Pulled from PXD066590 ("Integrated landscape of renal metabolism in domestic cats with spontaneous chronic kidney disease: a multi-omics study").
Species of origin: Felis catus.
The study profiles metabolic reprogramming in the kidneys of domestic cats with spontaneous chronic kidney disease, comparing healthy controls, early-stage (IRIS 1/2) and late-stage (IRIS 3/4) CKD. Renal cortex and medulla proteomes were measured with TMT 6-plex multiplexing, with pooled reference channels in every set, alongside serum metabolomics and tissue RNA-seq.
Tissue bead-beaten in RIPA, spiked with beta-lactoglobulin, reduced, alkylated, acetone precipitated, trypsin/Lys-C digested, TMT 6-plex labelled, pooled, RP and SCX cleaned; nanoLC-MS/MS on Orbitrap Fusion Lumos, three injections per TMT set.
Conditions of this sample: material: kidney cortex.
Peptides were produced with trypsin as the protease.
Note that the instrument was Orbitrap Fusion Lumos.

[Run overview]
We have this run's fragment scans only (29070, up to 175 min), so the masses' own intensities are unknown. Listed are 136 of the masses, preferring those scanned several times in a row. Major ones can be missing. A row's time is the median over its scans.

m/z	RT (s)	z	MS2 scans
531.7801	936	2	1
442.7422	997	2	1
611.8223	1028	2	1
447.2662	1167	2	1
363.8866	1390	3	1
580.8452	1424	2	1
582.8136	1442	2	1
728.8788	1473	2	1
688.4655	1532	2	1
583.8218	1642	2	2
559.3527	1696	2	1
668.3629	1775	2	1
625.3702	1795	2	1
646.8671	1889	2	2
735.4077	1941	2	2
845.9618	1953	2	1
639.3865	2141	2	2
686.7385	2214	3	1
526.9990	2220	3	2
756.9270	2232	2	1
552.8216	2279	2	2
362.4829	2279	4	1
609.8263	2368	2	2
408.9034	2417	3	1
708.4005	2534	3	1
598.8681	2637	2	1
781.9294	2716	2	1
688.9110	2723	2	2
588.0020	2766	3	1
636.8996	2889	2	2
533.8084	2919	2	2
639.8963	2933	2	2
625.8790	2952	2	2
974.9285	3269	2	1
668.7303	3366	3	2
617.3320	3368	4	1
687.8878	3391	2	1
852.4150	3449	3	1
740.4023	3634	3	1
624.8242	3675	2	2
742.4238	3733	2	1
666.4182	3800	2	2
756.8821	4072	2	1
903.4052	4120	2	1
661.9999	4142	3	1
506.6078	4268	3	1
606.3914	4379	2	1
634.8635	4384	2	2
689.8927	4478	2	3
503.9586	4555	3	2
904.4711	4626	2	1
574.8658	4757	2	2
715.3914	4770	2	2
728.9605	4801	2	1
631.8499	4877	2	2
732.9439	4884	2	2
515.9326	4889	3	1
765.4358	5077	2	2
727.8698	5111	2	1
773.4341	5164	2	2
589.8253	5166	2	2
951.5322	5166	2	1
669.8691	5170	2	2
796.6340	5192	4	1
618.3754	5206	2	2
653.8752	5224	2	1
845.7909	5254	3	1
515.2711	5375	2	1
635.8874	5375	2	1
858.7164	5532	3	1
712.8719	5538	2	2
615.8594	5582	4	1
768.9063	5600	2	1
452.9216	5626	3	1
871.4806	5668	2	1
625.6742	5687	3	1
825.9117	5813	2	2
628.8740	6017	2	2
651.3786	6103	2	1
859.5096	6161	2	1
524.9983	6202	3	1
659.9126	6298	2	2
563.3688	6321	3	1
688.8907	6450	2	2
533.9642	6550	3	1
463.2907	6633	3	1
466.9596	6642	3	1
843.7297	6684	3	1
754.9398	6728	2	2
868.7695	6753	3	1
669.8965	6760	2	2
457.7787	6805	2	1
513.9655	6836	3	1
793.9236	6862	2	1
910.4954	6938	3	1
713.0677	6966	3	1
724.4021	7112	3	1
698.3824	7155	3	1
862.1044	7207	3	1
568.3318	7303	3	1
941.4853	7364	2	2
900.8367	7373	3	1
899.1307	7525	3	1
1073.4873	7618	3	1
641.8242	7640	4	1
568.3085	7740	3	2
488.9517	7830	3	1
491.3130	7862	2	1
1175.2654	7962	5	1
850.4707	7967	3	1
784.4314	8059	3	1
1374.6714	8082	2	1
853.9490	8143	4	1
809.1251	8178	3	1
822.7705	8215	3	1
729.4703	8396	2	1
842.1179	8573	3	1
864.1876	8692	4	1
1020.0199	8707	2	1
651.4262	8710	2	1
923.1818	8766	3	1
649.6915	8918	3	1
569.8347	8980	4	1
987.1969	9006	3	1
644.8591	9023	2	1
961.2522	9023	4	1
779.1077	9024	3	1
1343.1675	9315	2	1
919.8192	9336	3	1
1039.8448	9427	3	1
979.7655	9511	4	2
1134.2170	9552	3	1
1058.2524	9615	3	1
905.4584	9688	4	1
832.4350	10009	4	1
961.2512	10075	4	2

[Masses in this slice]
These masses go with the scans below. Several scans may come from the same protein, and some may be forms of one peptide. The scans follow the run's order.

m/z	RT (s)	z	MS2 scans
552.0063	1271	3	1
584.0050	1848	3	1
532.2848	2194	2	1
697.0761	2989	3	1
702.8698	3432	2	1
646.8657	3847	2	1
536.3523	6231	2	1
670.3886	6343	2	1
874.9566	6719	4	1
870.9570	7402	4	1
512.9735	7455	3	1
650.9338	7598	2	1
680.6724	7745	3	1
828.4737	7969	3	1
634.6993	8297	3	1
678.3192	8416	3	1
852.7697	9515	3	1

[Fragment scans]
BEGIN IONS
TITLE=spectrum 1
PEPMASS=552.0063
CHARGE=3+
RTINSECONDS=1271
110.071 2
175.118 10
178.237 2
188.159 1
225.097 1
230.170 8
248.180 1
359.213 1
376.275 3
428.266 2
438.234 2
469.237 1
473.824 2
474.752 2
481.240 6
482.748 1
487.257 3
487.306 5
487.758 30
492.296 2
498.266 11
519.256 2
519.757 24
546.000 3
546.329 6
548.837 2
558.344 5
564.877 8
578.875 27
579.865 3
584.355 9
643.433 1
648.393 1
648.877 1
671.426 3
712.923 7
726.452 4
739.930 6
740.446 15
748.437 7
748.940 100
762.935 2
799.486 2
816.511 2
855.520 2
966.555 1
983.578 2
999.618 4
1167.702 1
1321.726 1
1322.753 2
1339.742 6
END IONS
Candidate: K(tmt)EAIQK(tmt)PPER (85%) or (tmt)-KEAIQK(tmt)PPER (10%)
Source protein: IgA constant region (A0A291NGR8)
Fragment annotation (top candidate):
175.118: y1
230.170: cleaved tag
428.266: y5(2+)
481.240: y4-NH3
487.306: b2
492.296: y6(2+)
498.266: y4
546.000: prec-H2O(3+)
546.329: prec-NH3(3+)
548.837: y7(2+)
558.344: b3
578.875: b6(2+)
584.355: y8(2+)
643.433: a4
648.877: y9(2+)
671.426: b4
740.446: b9(2+)
799.486: b5
855.520: y5
966.555: y6-NH3
983.578: y6
1167.702: y8

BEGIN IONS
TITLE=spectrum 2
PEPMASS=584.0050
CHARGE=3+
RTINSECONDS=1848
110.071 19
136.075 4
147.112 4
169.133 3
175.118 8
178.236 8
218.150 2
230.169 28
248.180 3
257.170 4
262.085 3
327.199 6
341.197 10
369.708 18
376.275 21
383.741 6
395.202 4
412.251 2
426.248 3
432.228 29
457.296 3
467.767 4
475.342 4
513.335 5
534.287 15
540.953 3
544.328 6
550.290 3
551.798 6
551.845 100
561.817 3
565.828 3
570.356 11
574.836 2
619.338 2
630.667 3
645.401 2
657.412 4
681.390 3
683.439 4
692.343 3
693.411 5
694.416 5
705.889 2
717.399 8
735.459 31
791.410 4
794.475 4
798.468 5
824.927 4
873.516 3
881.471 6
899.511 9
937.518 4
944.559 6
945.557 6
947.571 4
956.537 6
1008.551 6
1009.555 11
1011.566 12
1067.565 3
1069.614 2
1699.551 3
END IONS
Candidate: (tmt)-VGASHGITDLGHK(tmt) (99%)
Source protein: Methyltransferase domain-containing protein (A0ABI7XY32)
Fragment annotation:
110.071: Imm-H
230.169: cleaved tag
257.170: y2(2+)
341.197: b5(2+)
369.708: b6(2+)
376.275: y1
395.202: internal SHGI
426.248: b7(2+)
457.296: b3
467.767: b8-H2O(2+)
513.335: y2
534.287: b9(2+)
544.328: b4
570.356: y3
619.338: b11(2+)
681.390: b5
683.439: y4
798.468: y5
899.511: y6
1067.565: b9
1069.614: y8

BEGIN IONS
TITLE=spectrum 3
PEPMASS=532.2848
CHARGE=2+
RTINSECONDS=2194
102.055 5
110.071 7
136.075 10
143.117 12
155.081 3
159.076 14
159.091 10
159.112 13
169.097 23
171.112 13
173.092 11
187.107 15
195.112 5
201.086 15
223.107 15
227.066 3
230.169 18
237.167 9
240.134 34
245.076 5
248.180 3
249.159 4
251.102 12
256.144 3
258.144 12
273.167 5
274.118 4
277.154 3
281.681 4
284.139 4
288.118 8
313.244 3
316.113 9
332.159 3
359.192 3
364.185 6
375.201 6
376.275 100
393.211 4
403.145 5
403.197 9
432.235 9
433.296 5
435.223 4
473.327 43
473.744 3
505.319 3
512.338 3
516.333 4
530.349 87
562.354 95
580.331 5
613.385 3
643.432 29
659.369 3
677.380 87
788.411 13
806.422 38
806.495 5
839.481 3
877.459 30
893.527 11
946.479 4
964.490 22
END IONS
Candidate: VSAEDWK(tmt) (99%)
Source protein: IgA constant region (A0A291NGR8)
Fragment annotation:
102.055: Imm-E
159.076: internal SA
159.091: Imm-W
159.112: a2
169.097: b2-H2O
173.092: internal AE-CO
187.107: b2
201.086: internal AE
227.066: internal ED-H2O
230.169: cleaved tag
240.134: b3-H2O
245.076: internal ED
258.144: b3
288.118: internal SAE
316.113: internal AED
376.275: y1
403.145: internal SAED
473.744: y6-H2O(2+)
562.354: y2
659.369: y3-H2O
677.380: y3
788.411: y4-H2O
806.422: y4
877.459: y5
946.479: y6-H2O
964.490: y6

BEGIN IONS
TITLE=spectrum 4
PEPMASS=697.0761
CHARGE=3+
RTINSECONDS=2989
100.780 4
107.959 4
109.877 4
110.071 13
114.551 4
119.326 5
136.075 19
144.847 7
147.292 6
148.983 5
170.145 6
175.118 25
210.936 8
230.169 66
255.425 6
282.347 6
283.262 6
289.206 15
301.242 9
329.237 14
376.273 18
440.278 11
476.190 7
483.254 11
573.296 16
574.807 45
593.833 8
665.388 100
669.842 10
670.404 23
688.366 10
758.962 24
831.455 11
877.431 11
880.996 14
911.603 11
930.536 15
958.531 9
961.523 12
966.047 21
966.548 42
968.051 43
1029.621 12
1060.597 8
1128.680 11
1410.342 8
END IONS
Candidate: (tmt)-VVNQYQVVK(tmt)PTAER (99%)
Source protein: Ubiquitin carboxyl-terminal hydrolase (USP10, A0ABI7WIR1)
Fragment annotation:
136.075: Imm-Y
175.118: y1
230.169: cleaved tag
301.242: a1
329.237: b1
573.296: y5
670.404: b4
758.962: b9(2+)
831.455: y12(2+)
880.996: y13(2+)
961.523: b6
1029.621: y7
1060.597: b7
1128.680: y8

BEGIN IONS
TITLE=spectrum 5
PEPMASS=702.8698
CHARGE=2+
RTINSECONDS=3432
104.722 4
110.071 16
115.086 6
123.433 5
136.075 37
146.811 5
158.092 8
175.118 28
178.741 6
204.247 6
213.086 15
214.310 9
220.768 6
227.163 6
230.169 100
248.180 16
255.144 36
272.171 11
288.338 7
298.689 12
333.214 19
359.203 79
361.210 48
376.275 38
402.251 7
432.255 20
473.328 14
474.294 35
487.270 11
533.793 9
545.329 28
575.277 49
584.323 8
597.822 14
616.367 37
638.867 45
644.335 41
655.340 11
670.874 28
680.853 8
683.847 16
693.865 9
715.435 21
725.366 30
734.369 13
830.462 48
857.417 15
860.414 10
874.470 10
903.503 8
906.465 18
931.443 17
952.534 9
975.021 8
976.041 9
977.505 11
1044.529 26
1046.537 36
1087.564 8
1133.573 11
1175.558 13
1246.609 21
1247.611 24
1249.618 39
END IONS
Candidate: (tmt)-MIAAVDTDSPR (99%)
Source protein: Trans-1,2-dihydrobenzene-1,2-diol dehydrogenase (BAX, A0ABI7Y9R1)
Fragment annotation:
158.092: y1-NH3
175.118: y1
230.169: cleaved tag
255.144: y2-NH3
272.171: y2
333.214: a1
359.203: y3
361.210: b1
474.294: b2
545.329: b3
575.277: y5
616.367: b4
693.865: prec-H2O(2+)
715.435: b5
830.462: b6
860.414: y8
931.443: y9
1044.529: y10
1046.537: b8
1133.573: b9

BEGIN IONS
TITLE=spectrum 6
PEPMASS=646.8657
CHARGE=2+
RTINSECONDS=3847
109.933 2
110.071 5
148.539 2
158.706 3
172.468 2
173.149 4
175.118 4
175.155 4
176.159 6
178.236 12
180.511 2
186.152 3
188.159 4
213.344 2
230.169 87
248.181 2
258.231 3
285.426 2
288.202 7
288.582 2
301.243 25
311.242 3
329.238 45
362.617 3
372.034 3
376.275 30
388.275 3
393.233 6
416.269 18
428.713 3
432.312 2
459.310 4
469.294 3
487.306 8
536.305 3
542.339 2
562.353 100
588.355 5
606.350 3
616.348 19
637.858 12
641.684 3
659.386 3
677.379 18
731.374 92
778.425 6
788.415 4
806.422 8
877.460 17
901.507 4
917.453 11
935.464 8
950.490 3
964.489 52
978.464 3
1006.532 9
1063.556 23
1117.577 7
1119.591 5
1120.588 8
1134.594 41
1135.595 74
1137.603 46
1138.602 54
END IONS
Relative to scan 3, the neutral mass is about 229.16 Da heavier. Recurring here: that scan's y1, y2, y3, y4, y5 and y6. Moved by the same mass: that scan's b2 to 416.269, b3 to 487.306.
Candidate: (tmt)-VSAEDWK(tmt) (99%)
Source protein: IgA constant region (A0A291NGR8)
Fragment annotation:
230.169: cleaved tag
301.243: a1
329.238: b1
376.275: y1
388.275: a2
416.269: b2
459.310: a3
469.294: b3-H2O
487.306: b3
562.353: y2
588.355: a4
616.348: b4
637.858: prec-H2O(2+)
677.379: y3
731.374: b5
788.415: y4-H2O
806.422: y4
877.460: y5
917.453: b6
964.489: y6

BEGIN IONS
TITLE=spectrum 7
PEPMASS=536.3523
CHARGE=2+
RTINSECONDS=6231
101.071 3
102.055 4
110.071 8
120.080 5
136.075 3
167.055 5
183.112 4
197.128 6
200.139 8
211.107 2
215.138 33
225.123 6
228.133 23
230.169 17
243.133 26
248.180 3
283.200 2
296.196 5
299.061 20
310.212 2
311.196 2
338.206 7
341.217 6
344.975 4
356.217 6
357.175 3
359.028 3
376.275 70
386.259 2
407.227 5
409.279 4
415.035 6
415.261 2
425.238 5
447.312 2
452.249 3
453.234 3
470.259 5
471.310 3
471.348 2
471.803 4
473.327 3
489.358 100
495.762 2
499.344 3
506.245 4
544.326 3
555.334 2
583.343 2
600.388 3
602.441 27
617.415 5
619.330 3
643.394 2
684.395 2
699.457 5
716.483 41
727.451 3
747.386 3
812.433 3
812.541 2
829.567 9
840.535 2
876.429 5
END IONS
Candidate: ELLNIIK(tmt) (95%)
Source protein: FMN hydroxy acid dehydrogenase domain-containing protein (HAO2, A0ABI8A0C7)
Fragment annotation:
102.055: a1
200.139: internal LN-CO
215.138: a2
225.123: b2-H2O
228.133: internal LN
230.169: cleaved tag
243.133: b2
338.206: b3-H2O
341.217: internal LLN
356.217: b3
376.275: y1
452.249: b4-H2O
453.234: b4-NH3
470.259: b4
471.348: y2-H2O
489.358: y2
583.343: b5
602.441: y3
699.457: y4-NH3
716.483: y4
812.541: y5-NH3
829.567: y5

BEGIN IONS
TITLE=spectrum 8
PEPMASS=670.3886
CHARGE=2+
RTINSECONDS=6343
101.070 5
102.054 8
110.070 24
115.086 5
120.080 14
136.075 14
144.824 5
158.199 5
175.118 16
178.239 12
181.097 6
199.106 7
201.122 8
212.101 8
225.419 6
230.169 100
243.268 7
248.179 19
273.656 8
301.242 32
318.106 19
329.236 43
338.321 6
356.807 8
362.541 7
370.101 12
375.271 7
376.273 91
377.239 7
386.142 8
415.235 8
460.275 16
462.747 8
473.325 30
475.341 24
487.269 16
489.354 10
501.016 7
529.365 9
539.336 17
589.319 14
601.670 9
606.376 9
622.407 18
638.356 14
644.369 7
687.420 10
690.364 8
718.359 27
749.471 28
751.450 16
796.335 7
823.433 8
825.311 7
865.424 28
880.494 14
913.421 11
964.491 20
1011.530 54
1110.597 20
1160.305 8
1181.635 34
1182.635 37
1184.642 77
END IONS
Candidate: (tmt)-VMEEFVK(tmt) (99%)
Source protein: LIM and cysteine rich domains 1 (LMCD1, A0ABI7VXJ9)
Fragment annotation:
102.054: Imm-E
120.080: Imm-F
230.169: cleaved tag
301.242: a1
329.236: b1
376.273: y1
460.275: b2
475.341: y2
589.319: b3
622.407: y3
690.364: a4
718.359: b4
751.450: y4
865.424: b5
880.494: y5
964.491: b6
1011.530: y6

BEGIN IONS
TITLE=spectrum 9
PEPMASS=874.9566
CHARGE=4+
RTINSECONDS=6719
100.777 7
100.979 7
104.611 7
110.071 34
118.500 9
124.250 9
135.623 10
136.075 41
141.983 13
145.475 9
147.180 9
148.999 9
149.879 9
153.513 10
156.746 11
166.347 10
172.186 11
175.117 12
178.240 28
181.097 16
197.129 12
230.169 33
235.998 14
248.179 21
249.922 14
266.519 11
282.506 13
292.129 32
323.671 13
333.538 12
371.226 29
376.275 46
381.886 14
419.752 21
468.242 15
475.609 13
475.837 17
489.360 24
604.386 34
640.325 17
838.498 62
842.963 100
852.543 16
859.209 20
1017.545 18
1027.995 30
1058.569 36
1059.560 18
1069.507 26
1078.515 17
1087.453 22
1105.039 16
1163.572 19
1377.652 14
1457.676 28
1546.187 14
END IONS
Candidate: (tmt)-LGTAEIEDSM(ox)ASHPAVAETAVIGYPHDIK(tmt) (90%)
Source protein: Acetyl-coenzyme A synthetase (ACSS1, A0ABI7VY41)
Fragment annotation:
110.071: Imm-H
136.075: Imm-Y
230.169: cleaved tag
371.226: y4(2+)
376.275: y1
419.752: y5(2+)
468.242: internal PAVAE
489.360: y2
604.386: y3
838.498: y5
1027.995: b18(2+)
1069.507: b19-H2O(2+)
1078.515: b19(2+)
1105.039: b20-H2O(2+)
1163.572: b21(2+)

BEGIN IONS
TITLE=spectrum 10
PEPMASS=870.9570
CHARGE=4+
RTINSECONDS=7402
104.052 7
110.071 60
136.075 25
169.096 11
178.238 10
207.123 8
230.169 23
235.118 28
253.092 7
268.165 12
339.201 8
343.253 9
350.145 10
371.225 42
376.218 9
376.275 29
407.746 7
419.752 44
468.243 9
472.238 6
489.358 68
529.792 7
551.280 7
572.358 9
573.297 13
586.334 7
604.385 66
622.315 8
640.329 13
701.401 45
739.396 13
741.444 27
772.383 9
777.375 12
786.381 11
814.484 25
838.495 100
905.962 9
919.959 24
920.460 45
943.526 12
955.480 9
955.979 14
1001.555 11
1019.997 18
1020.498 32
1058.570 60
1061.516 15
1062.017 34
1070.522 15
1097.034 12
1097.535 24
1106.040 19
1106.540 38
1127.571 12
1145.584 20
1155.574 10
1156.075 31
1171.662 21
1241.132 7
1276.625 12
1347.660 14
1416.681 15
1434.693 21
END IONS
Relative to scan 9, the neutral mass is about 16.00 Da lighter. Recurring here: scan 9's y1, y2, y3, y4(2+), y5 and y5(2+). Moved by the same mass, divided by the ion's charge: that scan's b18(2+) to 1019.997, b19(2+) to 1070.522, b21(2+) to 1155.574.
Candidate: (tmt)-LGTAEIEDSMASHPAVAETAVIGYPHDIK(tmt) (99%)
Source protein: Acetyl-coenzyme A synthetase (ACSS1, A0ABI7VY41)
Fragment annotation:
104.052: Imm-M
110.071: Imm-H
136.075: Imm-Y
169.096: internal PA
207.123: internal HP-CO
230.169: cleaved tag
235.118: internal HP
253.092: internal HD
268.165: internal PAV
339.201: internal PAVA
343.253: b1
350.145: internal PHD
371.225: y4(2+)
376.275: y1
419.752: y5(2+)
468.243: internal PAVAE
489.358: y2
529.792: y7(2+)
572.358: b4
586.334: y8(2+)
604.385: y3
701.401: b5
741.444: y4
777.375: b13-H2O(2+)
786.381: b13(2+)
814.484: b6
838.495: y5
919.959: b16(2+)
920.460: b16(2+) M+1
943.526: b7
955.480: b17(2+)
955.979: b17(2+) M+1
1001.555: y6
1019.997: b18(2+)
1020.498: b18(2+) M+1
1061.516: b19-H2O(2+)
1062.017: b19-H2O(2+) M+1
1070.522: b19(2+)
1097.034: b20-H2O(2+)
1097.535: b20-H2O(2+) M+1
1106.040: b20(2+)
1106.540: b20(2+) M+1
1127.571: b9-H2O
1145.584: b9
1155.574: b21(2+)
1171.662: y8
1276.625: b10
1347.660: b11
1416.681: b12-H2O
1434.693: b12

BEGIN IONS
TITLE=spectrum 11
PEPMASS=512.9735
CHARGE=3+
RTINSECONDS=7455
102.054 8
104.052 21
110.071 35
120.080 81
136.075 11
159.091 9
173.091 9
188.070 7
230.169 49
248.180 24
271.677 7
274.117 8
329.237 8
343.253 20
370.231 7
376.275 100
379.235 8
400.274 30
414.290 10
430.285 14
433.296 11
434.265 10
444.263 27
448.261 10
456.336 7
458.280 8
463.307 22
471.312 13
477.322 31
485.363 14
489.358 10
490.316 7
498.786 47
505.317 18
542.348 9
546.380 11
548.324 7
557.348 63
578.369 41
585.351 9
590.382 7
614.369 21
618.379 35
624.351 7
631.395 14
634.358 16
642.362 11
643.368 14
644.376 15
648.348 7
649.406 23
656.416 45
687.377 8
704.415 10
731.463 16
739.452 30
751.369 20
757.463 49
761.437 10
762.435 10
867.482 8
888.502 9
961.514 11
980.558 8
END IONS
Candidate: (tmt)-VDLVTMATTK(tmt) (99%)
Source protein: Glutamine-dependent NAD(+) synthetase (NADSYN1, A0ABI7W2E5)
Fragment annotation:
104.052: Imm-M
230.169: cleaved tag
329.237: b1
376.275: y1
444.263: b2
477.322: y2
557.348: b3
578.369: y3
631.395: y4-H2O
649.406: y4
656.416: b4
739.452: b5-H2O
757.463: b5
762.435: y5-H2O
888.502: b6
980.558: y7

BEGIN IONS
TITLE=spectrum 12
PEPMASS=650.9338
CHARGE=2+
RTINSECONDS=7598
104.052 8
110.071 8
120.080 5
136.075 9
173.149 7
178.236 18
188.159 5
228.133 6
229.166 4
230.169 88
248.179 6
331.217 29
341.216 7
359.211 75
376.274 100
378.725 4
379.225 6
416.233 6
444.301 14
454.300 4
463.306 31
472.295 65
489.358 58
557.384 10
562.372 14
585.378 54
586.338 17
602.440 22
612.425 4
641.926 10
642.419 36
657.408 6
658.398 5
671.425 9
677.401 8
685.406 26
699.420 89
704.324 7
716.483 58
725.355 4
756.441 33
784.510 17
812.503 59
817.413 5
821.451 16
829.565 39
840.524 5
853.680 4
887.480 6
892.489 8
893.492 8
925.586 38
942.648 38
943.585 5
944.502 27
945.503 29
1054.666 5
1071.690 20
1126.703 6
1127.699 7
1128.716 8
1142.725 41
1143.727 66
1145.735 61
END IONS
Relative to scan 7, the neutral mass is about 229.16 Da heavier. Recurring here: scan 7's y1, y2, y3, y4 and y5. Moved by the same mass: scan 7's b2 to 472.295, b3 to 585.378, b4 to 699.420, b5 to 812.503.
Candidate: (tmt)-ELLNIIK(tmt) (95%)
Source protein: FMN hydroxy acid dehydrogenase domain-containing protein (HAO2, A0ABI8A0C7)
Fragment annotation:
228.133: internal LN
230.169: cleaved tag
331.217: a1
341.216: internal LLN
359.211: b1
376.274: y1
444.301: a2
454.300: internal LLNI
472.295: b2
489.358: y2
557.384: a3
585.378: b3
602.440: y3
641.926: prec-H2O(2+)
642.419: prec-NH3(2+)
671.425: a4
699.420: b4
716.483: y4
784.510: a5
812.503: b5
829.565: y5
925.586: b6
942.648: y6

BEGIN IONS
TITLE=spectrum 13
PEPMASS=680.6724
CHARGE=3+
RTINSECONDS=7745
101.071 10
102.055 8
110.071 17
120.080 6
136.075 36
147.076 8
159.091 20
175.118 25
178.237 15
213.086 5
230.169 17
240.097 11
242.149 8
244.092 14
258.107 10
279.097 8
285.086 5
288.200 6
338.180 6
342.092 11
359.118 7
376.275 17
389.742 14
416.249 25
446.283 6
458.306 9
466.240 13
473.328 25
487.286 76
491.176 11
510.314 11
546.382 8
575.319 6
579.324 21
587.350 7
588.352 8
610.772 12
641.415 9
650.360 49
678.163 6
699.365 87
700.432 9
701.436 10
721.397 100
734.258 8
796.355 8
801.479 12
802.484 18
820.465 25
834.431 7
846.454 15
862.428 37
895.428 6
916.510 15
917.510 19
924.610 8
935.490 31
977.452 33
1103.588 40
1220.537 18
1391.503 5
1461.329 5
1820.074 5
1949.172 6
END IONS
Candidate: (tmt)-WAPDYDQDVAALQYR (99%)
Source protein: Methyltransferase domain-containing protein (A0ABI7XY32)
Fragment annotation:
101.071: Imm-Q
136.075: Imm-Y
159.091: Imm-W
175.118: y1
213.086: internal PD
230.169: cleaved tag
242.149: internal LQ
244.092: internal DQ
279.097: internal DY
338.180: y2
359.118: internal DQD
416.249: b1
466.240: y3
487.286: b2
491.176: internal PDYD
579.324: y4
650.360: y5
699.365: b4
721.397: y6
734.258: internal PDYDQD
820.465: y7
834.431: a5
862.428: b5
935.490: y8
977.452: b6
1220.537: b8

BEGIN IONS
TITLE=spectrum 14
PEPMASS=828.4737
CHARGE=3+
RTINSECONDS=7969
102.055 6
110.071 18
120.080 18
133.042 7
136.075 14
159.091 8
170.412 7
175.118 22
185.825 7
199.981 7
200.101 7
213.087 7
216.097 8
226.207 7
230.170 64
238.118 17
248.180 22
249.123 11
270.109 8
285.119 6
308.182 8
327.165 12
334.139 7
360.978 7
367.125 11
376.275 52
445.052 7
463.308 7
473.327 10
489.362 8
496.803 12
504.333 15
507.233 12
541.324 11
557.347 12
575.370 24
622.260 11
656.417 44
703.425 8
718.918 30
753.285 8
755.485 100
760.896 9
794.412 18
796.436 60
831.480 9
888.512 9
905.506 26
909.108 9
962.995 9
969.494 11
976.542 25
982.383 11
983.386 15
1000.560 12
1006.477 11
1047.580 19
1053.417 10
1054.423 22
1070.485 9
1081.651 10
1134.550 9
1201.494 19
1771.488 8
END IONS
Candidate: (tmt)-VEVVVPTGAAGNLAAGC(cam)LAQK(tmt) (99%)
Source protein: Threonine synthase-like 2 (THNSL2, A0ABI7W0C8)
Fragment annotation:
102.055: Imm-E
133.042: Imm-C(cam)
200.101: internal GAA
230.170: cleaved tag
327.165: internal PTGA
376.275: y1
504.333: y2
557.347: b3
575.370: y3
656.417: b4
755.485: b5
905.506: y6
976.542: y7
1047.580: y8
1081.651: b9

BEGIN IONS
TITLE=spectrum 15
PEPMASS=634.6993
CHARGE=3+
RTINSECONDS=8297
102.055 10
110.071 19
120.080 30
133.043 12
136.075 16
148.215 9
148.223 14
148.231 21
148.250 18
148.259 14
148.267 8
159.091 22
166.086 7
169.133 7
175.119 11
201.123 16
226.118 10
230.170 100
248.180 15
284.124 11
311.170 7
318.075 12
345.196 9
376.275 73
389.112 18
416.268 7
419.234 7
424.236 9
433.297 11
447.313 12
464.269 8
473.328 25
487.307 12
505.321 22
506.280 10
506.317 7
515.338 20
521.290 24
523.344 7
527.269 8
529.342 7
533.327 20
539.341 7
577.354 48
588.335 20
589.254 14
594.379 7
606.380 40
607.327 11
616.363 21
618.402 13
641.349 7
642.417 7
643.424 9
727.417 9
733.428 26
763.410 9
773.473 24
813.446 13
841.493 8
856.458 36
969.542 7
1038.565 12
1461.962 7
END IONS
Candidate: (tmt)-VSVPDEISIDLEK(tmt) (99%)
Source protein: Rho guanine nucleotide exchange factor 12 (ARHGEF12, M3X136)
Fragment annotation:
102.055: Imm-E
230.170: cleaved tag
376.275: y1
416.268: b2
487.307: y2-H2O
505.321: y2
515.338: b3
588.335: y8(2+)
594.379: b4-H2O
618.402: y3
727.417: b5
733.428: y4
856.458: b6
969.542: b7
1038.565: b8-H2O

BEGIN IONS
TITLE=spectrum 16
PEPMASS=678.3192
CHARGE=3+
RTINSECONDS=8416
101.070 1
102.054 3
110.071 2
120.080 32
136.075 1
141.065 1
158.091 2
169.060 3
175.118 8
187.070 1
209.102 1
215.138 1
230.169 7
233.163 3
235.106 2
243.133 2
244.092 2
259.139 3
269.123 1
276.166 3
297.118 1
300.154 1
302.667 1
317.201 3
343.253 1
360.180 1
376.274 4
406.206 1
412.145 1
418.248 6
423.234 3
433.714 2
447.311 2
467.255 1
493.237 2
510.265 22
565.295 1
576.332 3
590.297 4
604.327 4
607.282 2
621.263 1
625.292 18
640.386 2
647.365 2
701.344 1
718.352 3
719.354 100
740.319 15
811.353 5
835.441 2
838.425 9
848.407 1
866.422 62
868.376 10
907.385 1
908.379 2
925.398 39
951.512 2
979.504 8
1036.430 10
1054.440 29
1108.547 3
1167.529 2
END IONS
Candidate: (tmt)-STWDFIEGGADDSFTR (99%)
Source protein: FMN hydroxy acid dehydrogenase domain-containing protein (HAO2, A0ABI8A0C7)
Fragment annotation:
102.054: Imm-E
120.080: Imm-F
158.091: y1-NH3
169.060: internal EG-H2O
175.118: y1
187.070: internal EG
215.138: internal IE-CO
230.169: cleaved tag
235.106: internal SF
243.133: internal IE
244.092: internal EGG
259.139: y2-NH3
276.166: y2
300.154: internal IEG
317.201: b1
406.206: y3-NH3
418.248: b2
423.234: y3
493.237: y4-NH3
510.265: y4
576.332: a3
604.327: b3
607.282: y5-H2O
625.292: y5
701.344: b4-H2O
719.354: b4
740.319: y6
811.353: y7
838.425: a5
848.407: b5-H2O
866.422: b5
868.376: y8
907.385: y9-H2O
908.379: y9-NH3
925.398: y9
951.512: a6
979.504: b6
1036.430: y10-H2O
1054.440: y10
1108.547: b7
1167.529: y11

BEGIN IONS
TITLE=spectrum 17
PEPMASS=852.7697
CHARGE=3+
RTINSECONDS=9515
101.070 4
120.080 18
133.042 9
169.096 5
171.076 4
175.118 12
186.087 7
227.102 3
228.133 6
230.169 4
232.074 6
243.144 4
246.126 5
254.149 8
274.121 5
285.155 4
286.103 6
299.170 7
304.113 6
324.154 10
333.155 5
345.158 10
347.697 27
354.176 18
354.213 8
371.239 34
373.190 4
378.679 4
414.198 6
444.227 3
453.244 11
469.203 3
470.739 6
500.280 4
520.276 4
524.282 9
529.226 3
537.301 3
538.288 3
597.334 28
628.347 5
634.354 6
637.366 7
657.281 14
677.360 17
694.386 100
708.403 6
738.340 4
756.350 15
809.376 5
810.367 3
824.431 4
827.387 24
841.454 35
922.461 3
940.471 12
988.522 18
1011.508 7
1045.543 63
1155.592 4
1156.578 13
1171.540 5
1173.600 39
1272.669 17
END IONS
Candidate: TSDPAGQVAIAC(cam)LVQGFFPPEPVR (99%)
Source protein: IgA constant region (A0A291NGR8)
Fragment annotation:
101.070: Imm-Q
120.080: Imm-F
133.042: Imm-C(cam)
169.096: internal PA
171.076: b2-H2O
175.118: y1
186.087: internal GQ
227.102: internal PE
228.133: internal QV
232.074: internal AC(cam)
246.126: internal C(cam)L-CO
274.121: internal C(cam)L
285.155: internal GQV
286.103: b3-H2O
299.170: y5(2+)
304.113: b3
324.154: internal PPE
333.155: internal QGF
345.158: internal IAC(cam)
347.697: y6(2+)
354.176: internal PAGQ
354.213: y3-NH3
371.239: y3
373.190: internal C(cam)LV
444.227: internal AC(cam)LV
453.244: internal PAGQV
500.280: y4
520.276: internal PPEPV
524.282: internal PAGQVA
529.226: b6
597.334: y5
657.281: b7
677.360: y6-NH3
694.386: y6
738.340: b8-H2O
756.350: b8
809.376: b9-H2O
810.367: b9-NH3
824.431: y7-NH3
827.387: b9
841.454: y7
922.461: b10-H2O
940.471: b10
988.522: y8
1011.508: b11
1045.543: y9
1155.592: y10-H2O
1156.578: y10-NH3
1171.540: b12
1173.600: y10
1272.669: y11

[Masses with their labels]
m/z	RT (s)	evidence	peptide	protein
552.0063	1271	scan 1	K(tmt)EAIQK(tmt)PPER (site uncertain)	IgA constant region (A0A291NGR8)
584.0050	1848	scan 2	(tmt)-VGASHGITDLGHK(tmt)	Methyltransferase domain-containing protein (A0ABI7XY32)
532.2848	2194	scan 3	VSAEDWK(tmt)	IgA constant region (A0A291NGR8)
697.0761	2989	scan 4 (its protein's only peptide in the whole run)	(tmt)-VVNQYQVVK(tmt)PTAER	USP10 (rests on one peptide)
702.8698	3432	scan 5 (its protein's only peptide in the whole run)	(tmt)-MIAAVDTDSPR	BAX (rests on one peptide)
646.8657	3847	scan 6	(tmt)-VSAEDWK(tmt)	IgA constant region (A0A291NGR8)
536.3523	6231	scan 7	ELLNIIK(tmt)	HAO2
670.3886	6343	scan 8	(tmt)-VMEEFVK(tmt)	LMCD1
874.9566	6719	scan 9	(tmt)-LGTAEIEDSM(ox)ASHPAVAETAVIGYPHDIK(tmt)	ACSS1
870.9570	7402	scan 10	(tmt)-LGTAEIEDSMASHPAVAETAVIGYPHDIK(tmt)	ACSS1
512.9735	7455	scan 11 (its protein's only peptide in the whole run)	(tmt)-VDLVTMATTK(tmt)	NADSYN1 (rests on one peptide)
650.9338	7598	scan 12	(tmt)-ELLNIIK(tmt)	HAO2
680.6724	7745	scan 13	(tmt)-WAPDYDQDVAALQYR	Methyltransferase domain-containing protein (A0ABI7XY32)
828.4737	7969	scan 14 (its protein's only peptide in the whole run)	(tmt)-VEVVVPTGAAGNLAAGC(cam)LAQK(tmt)	THNSL2 (rests on one peptide)
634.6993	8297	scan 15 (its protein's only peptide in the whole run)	(tmt)-VSVPDEISIDLEK(tmt)	ARHGEF12 (rests on one peptide)
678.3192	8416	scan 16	(tmt)-STWDFIEGGADDSFTR	HAO2
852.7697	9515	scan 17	TSDPAGQVAIAC(cam)LVQGFFPPEPVR	IgA constant region (A0A291NGR8)

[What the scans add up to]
- Scans 1, 3, 6 and 17: 3 peptides of IgA constant region (A0A291NGR8). These scans cover residues 56-79, 199-208 and 332-338 of its 385 residues.
- Scans 2 and 13: 2 peptides of Methyltransferase domain-containing protein (A0ABI7XY32). These scans cover residues 30-42 and 49-63 of its 267 residues.
- Scans 7, 12 and 16: 2 peptides of FMN hydroxy acid dehydrogenase domain-containing protein (HAO2, A0ABI8A0C7). These scans cover residues 43-58 and 342-348 of its 376 residues.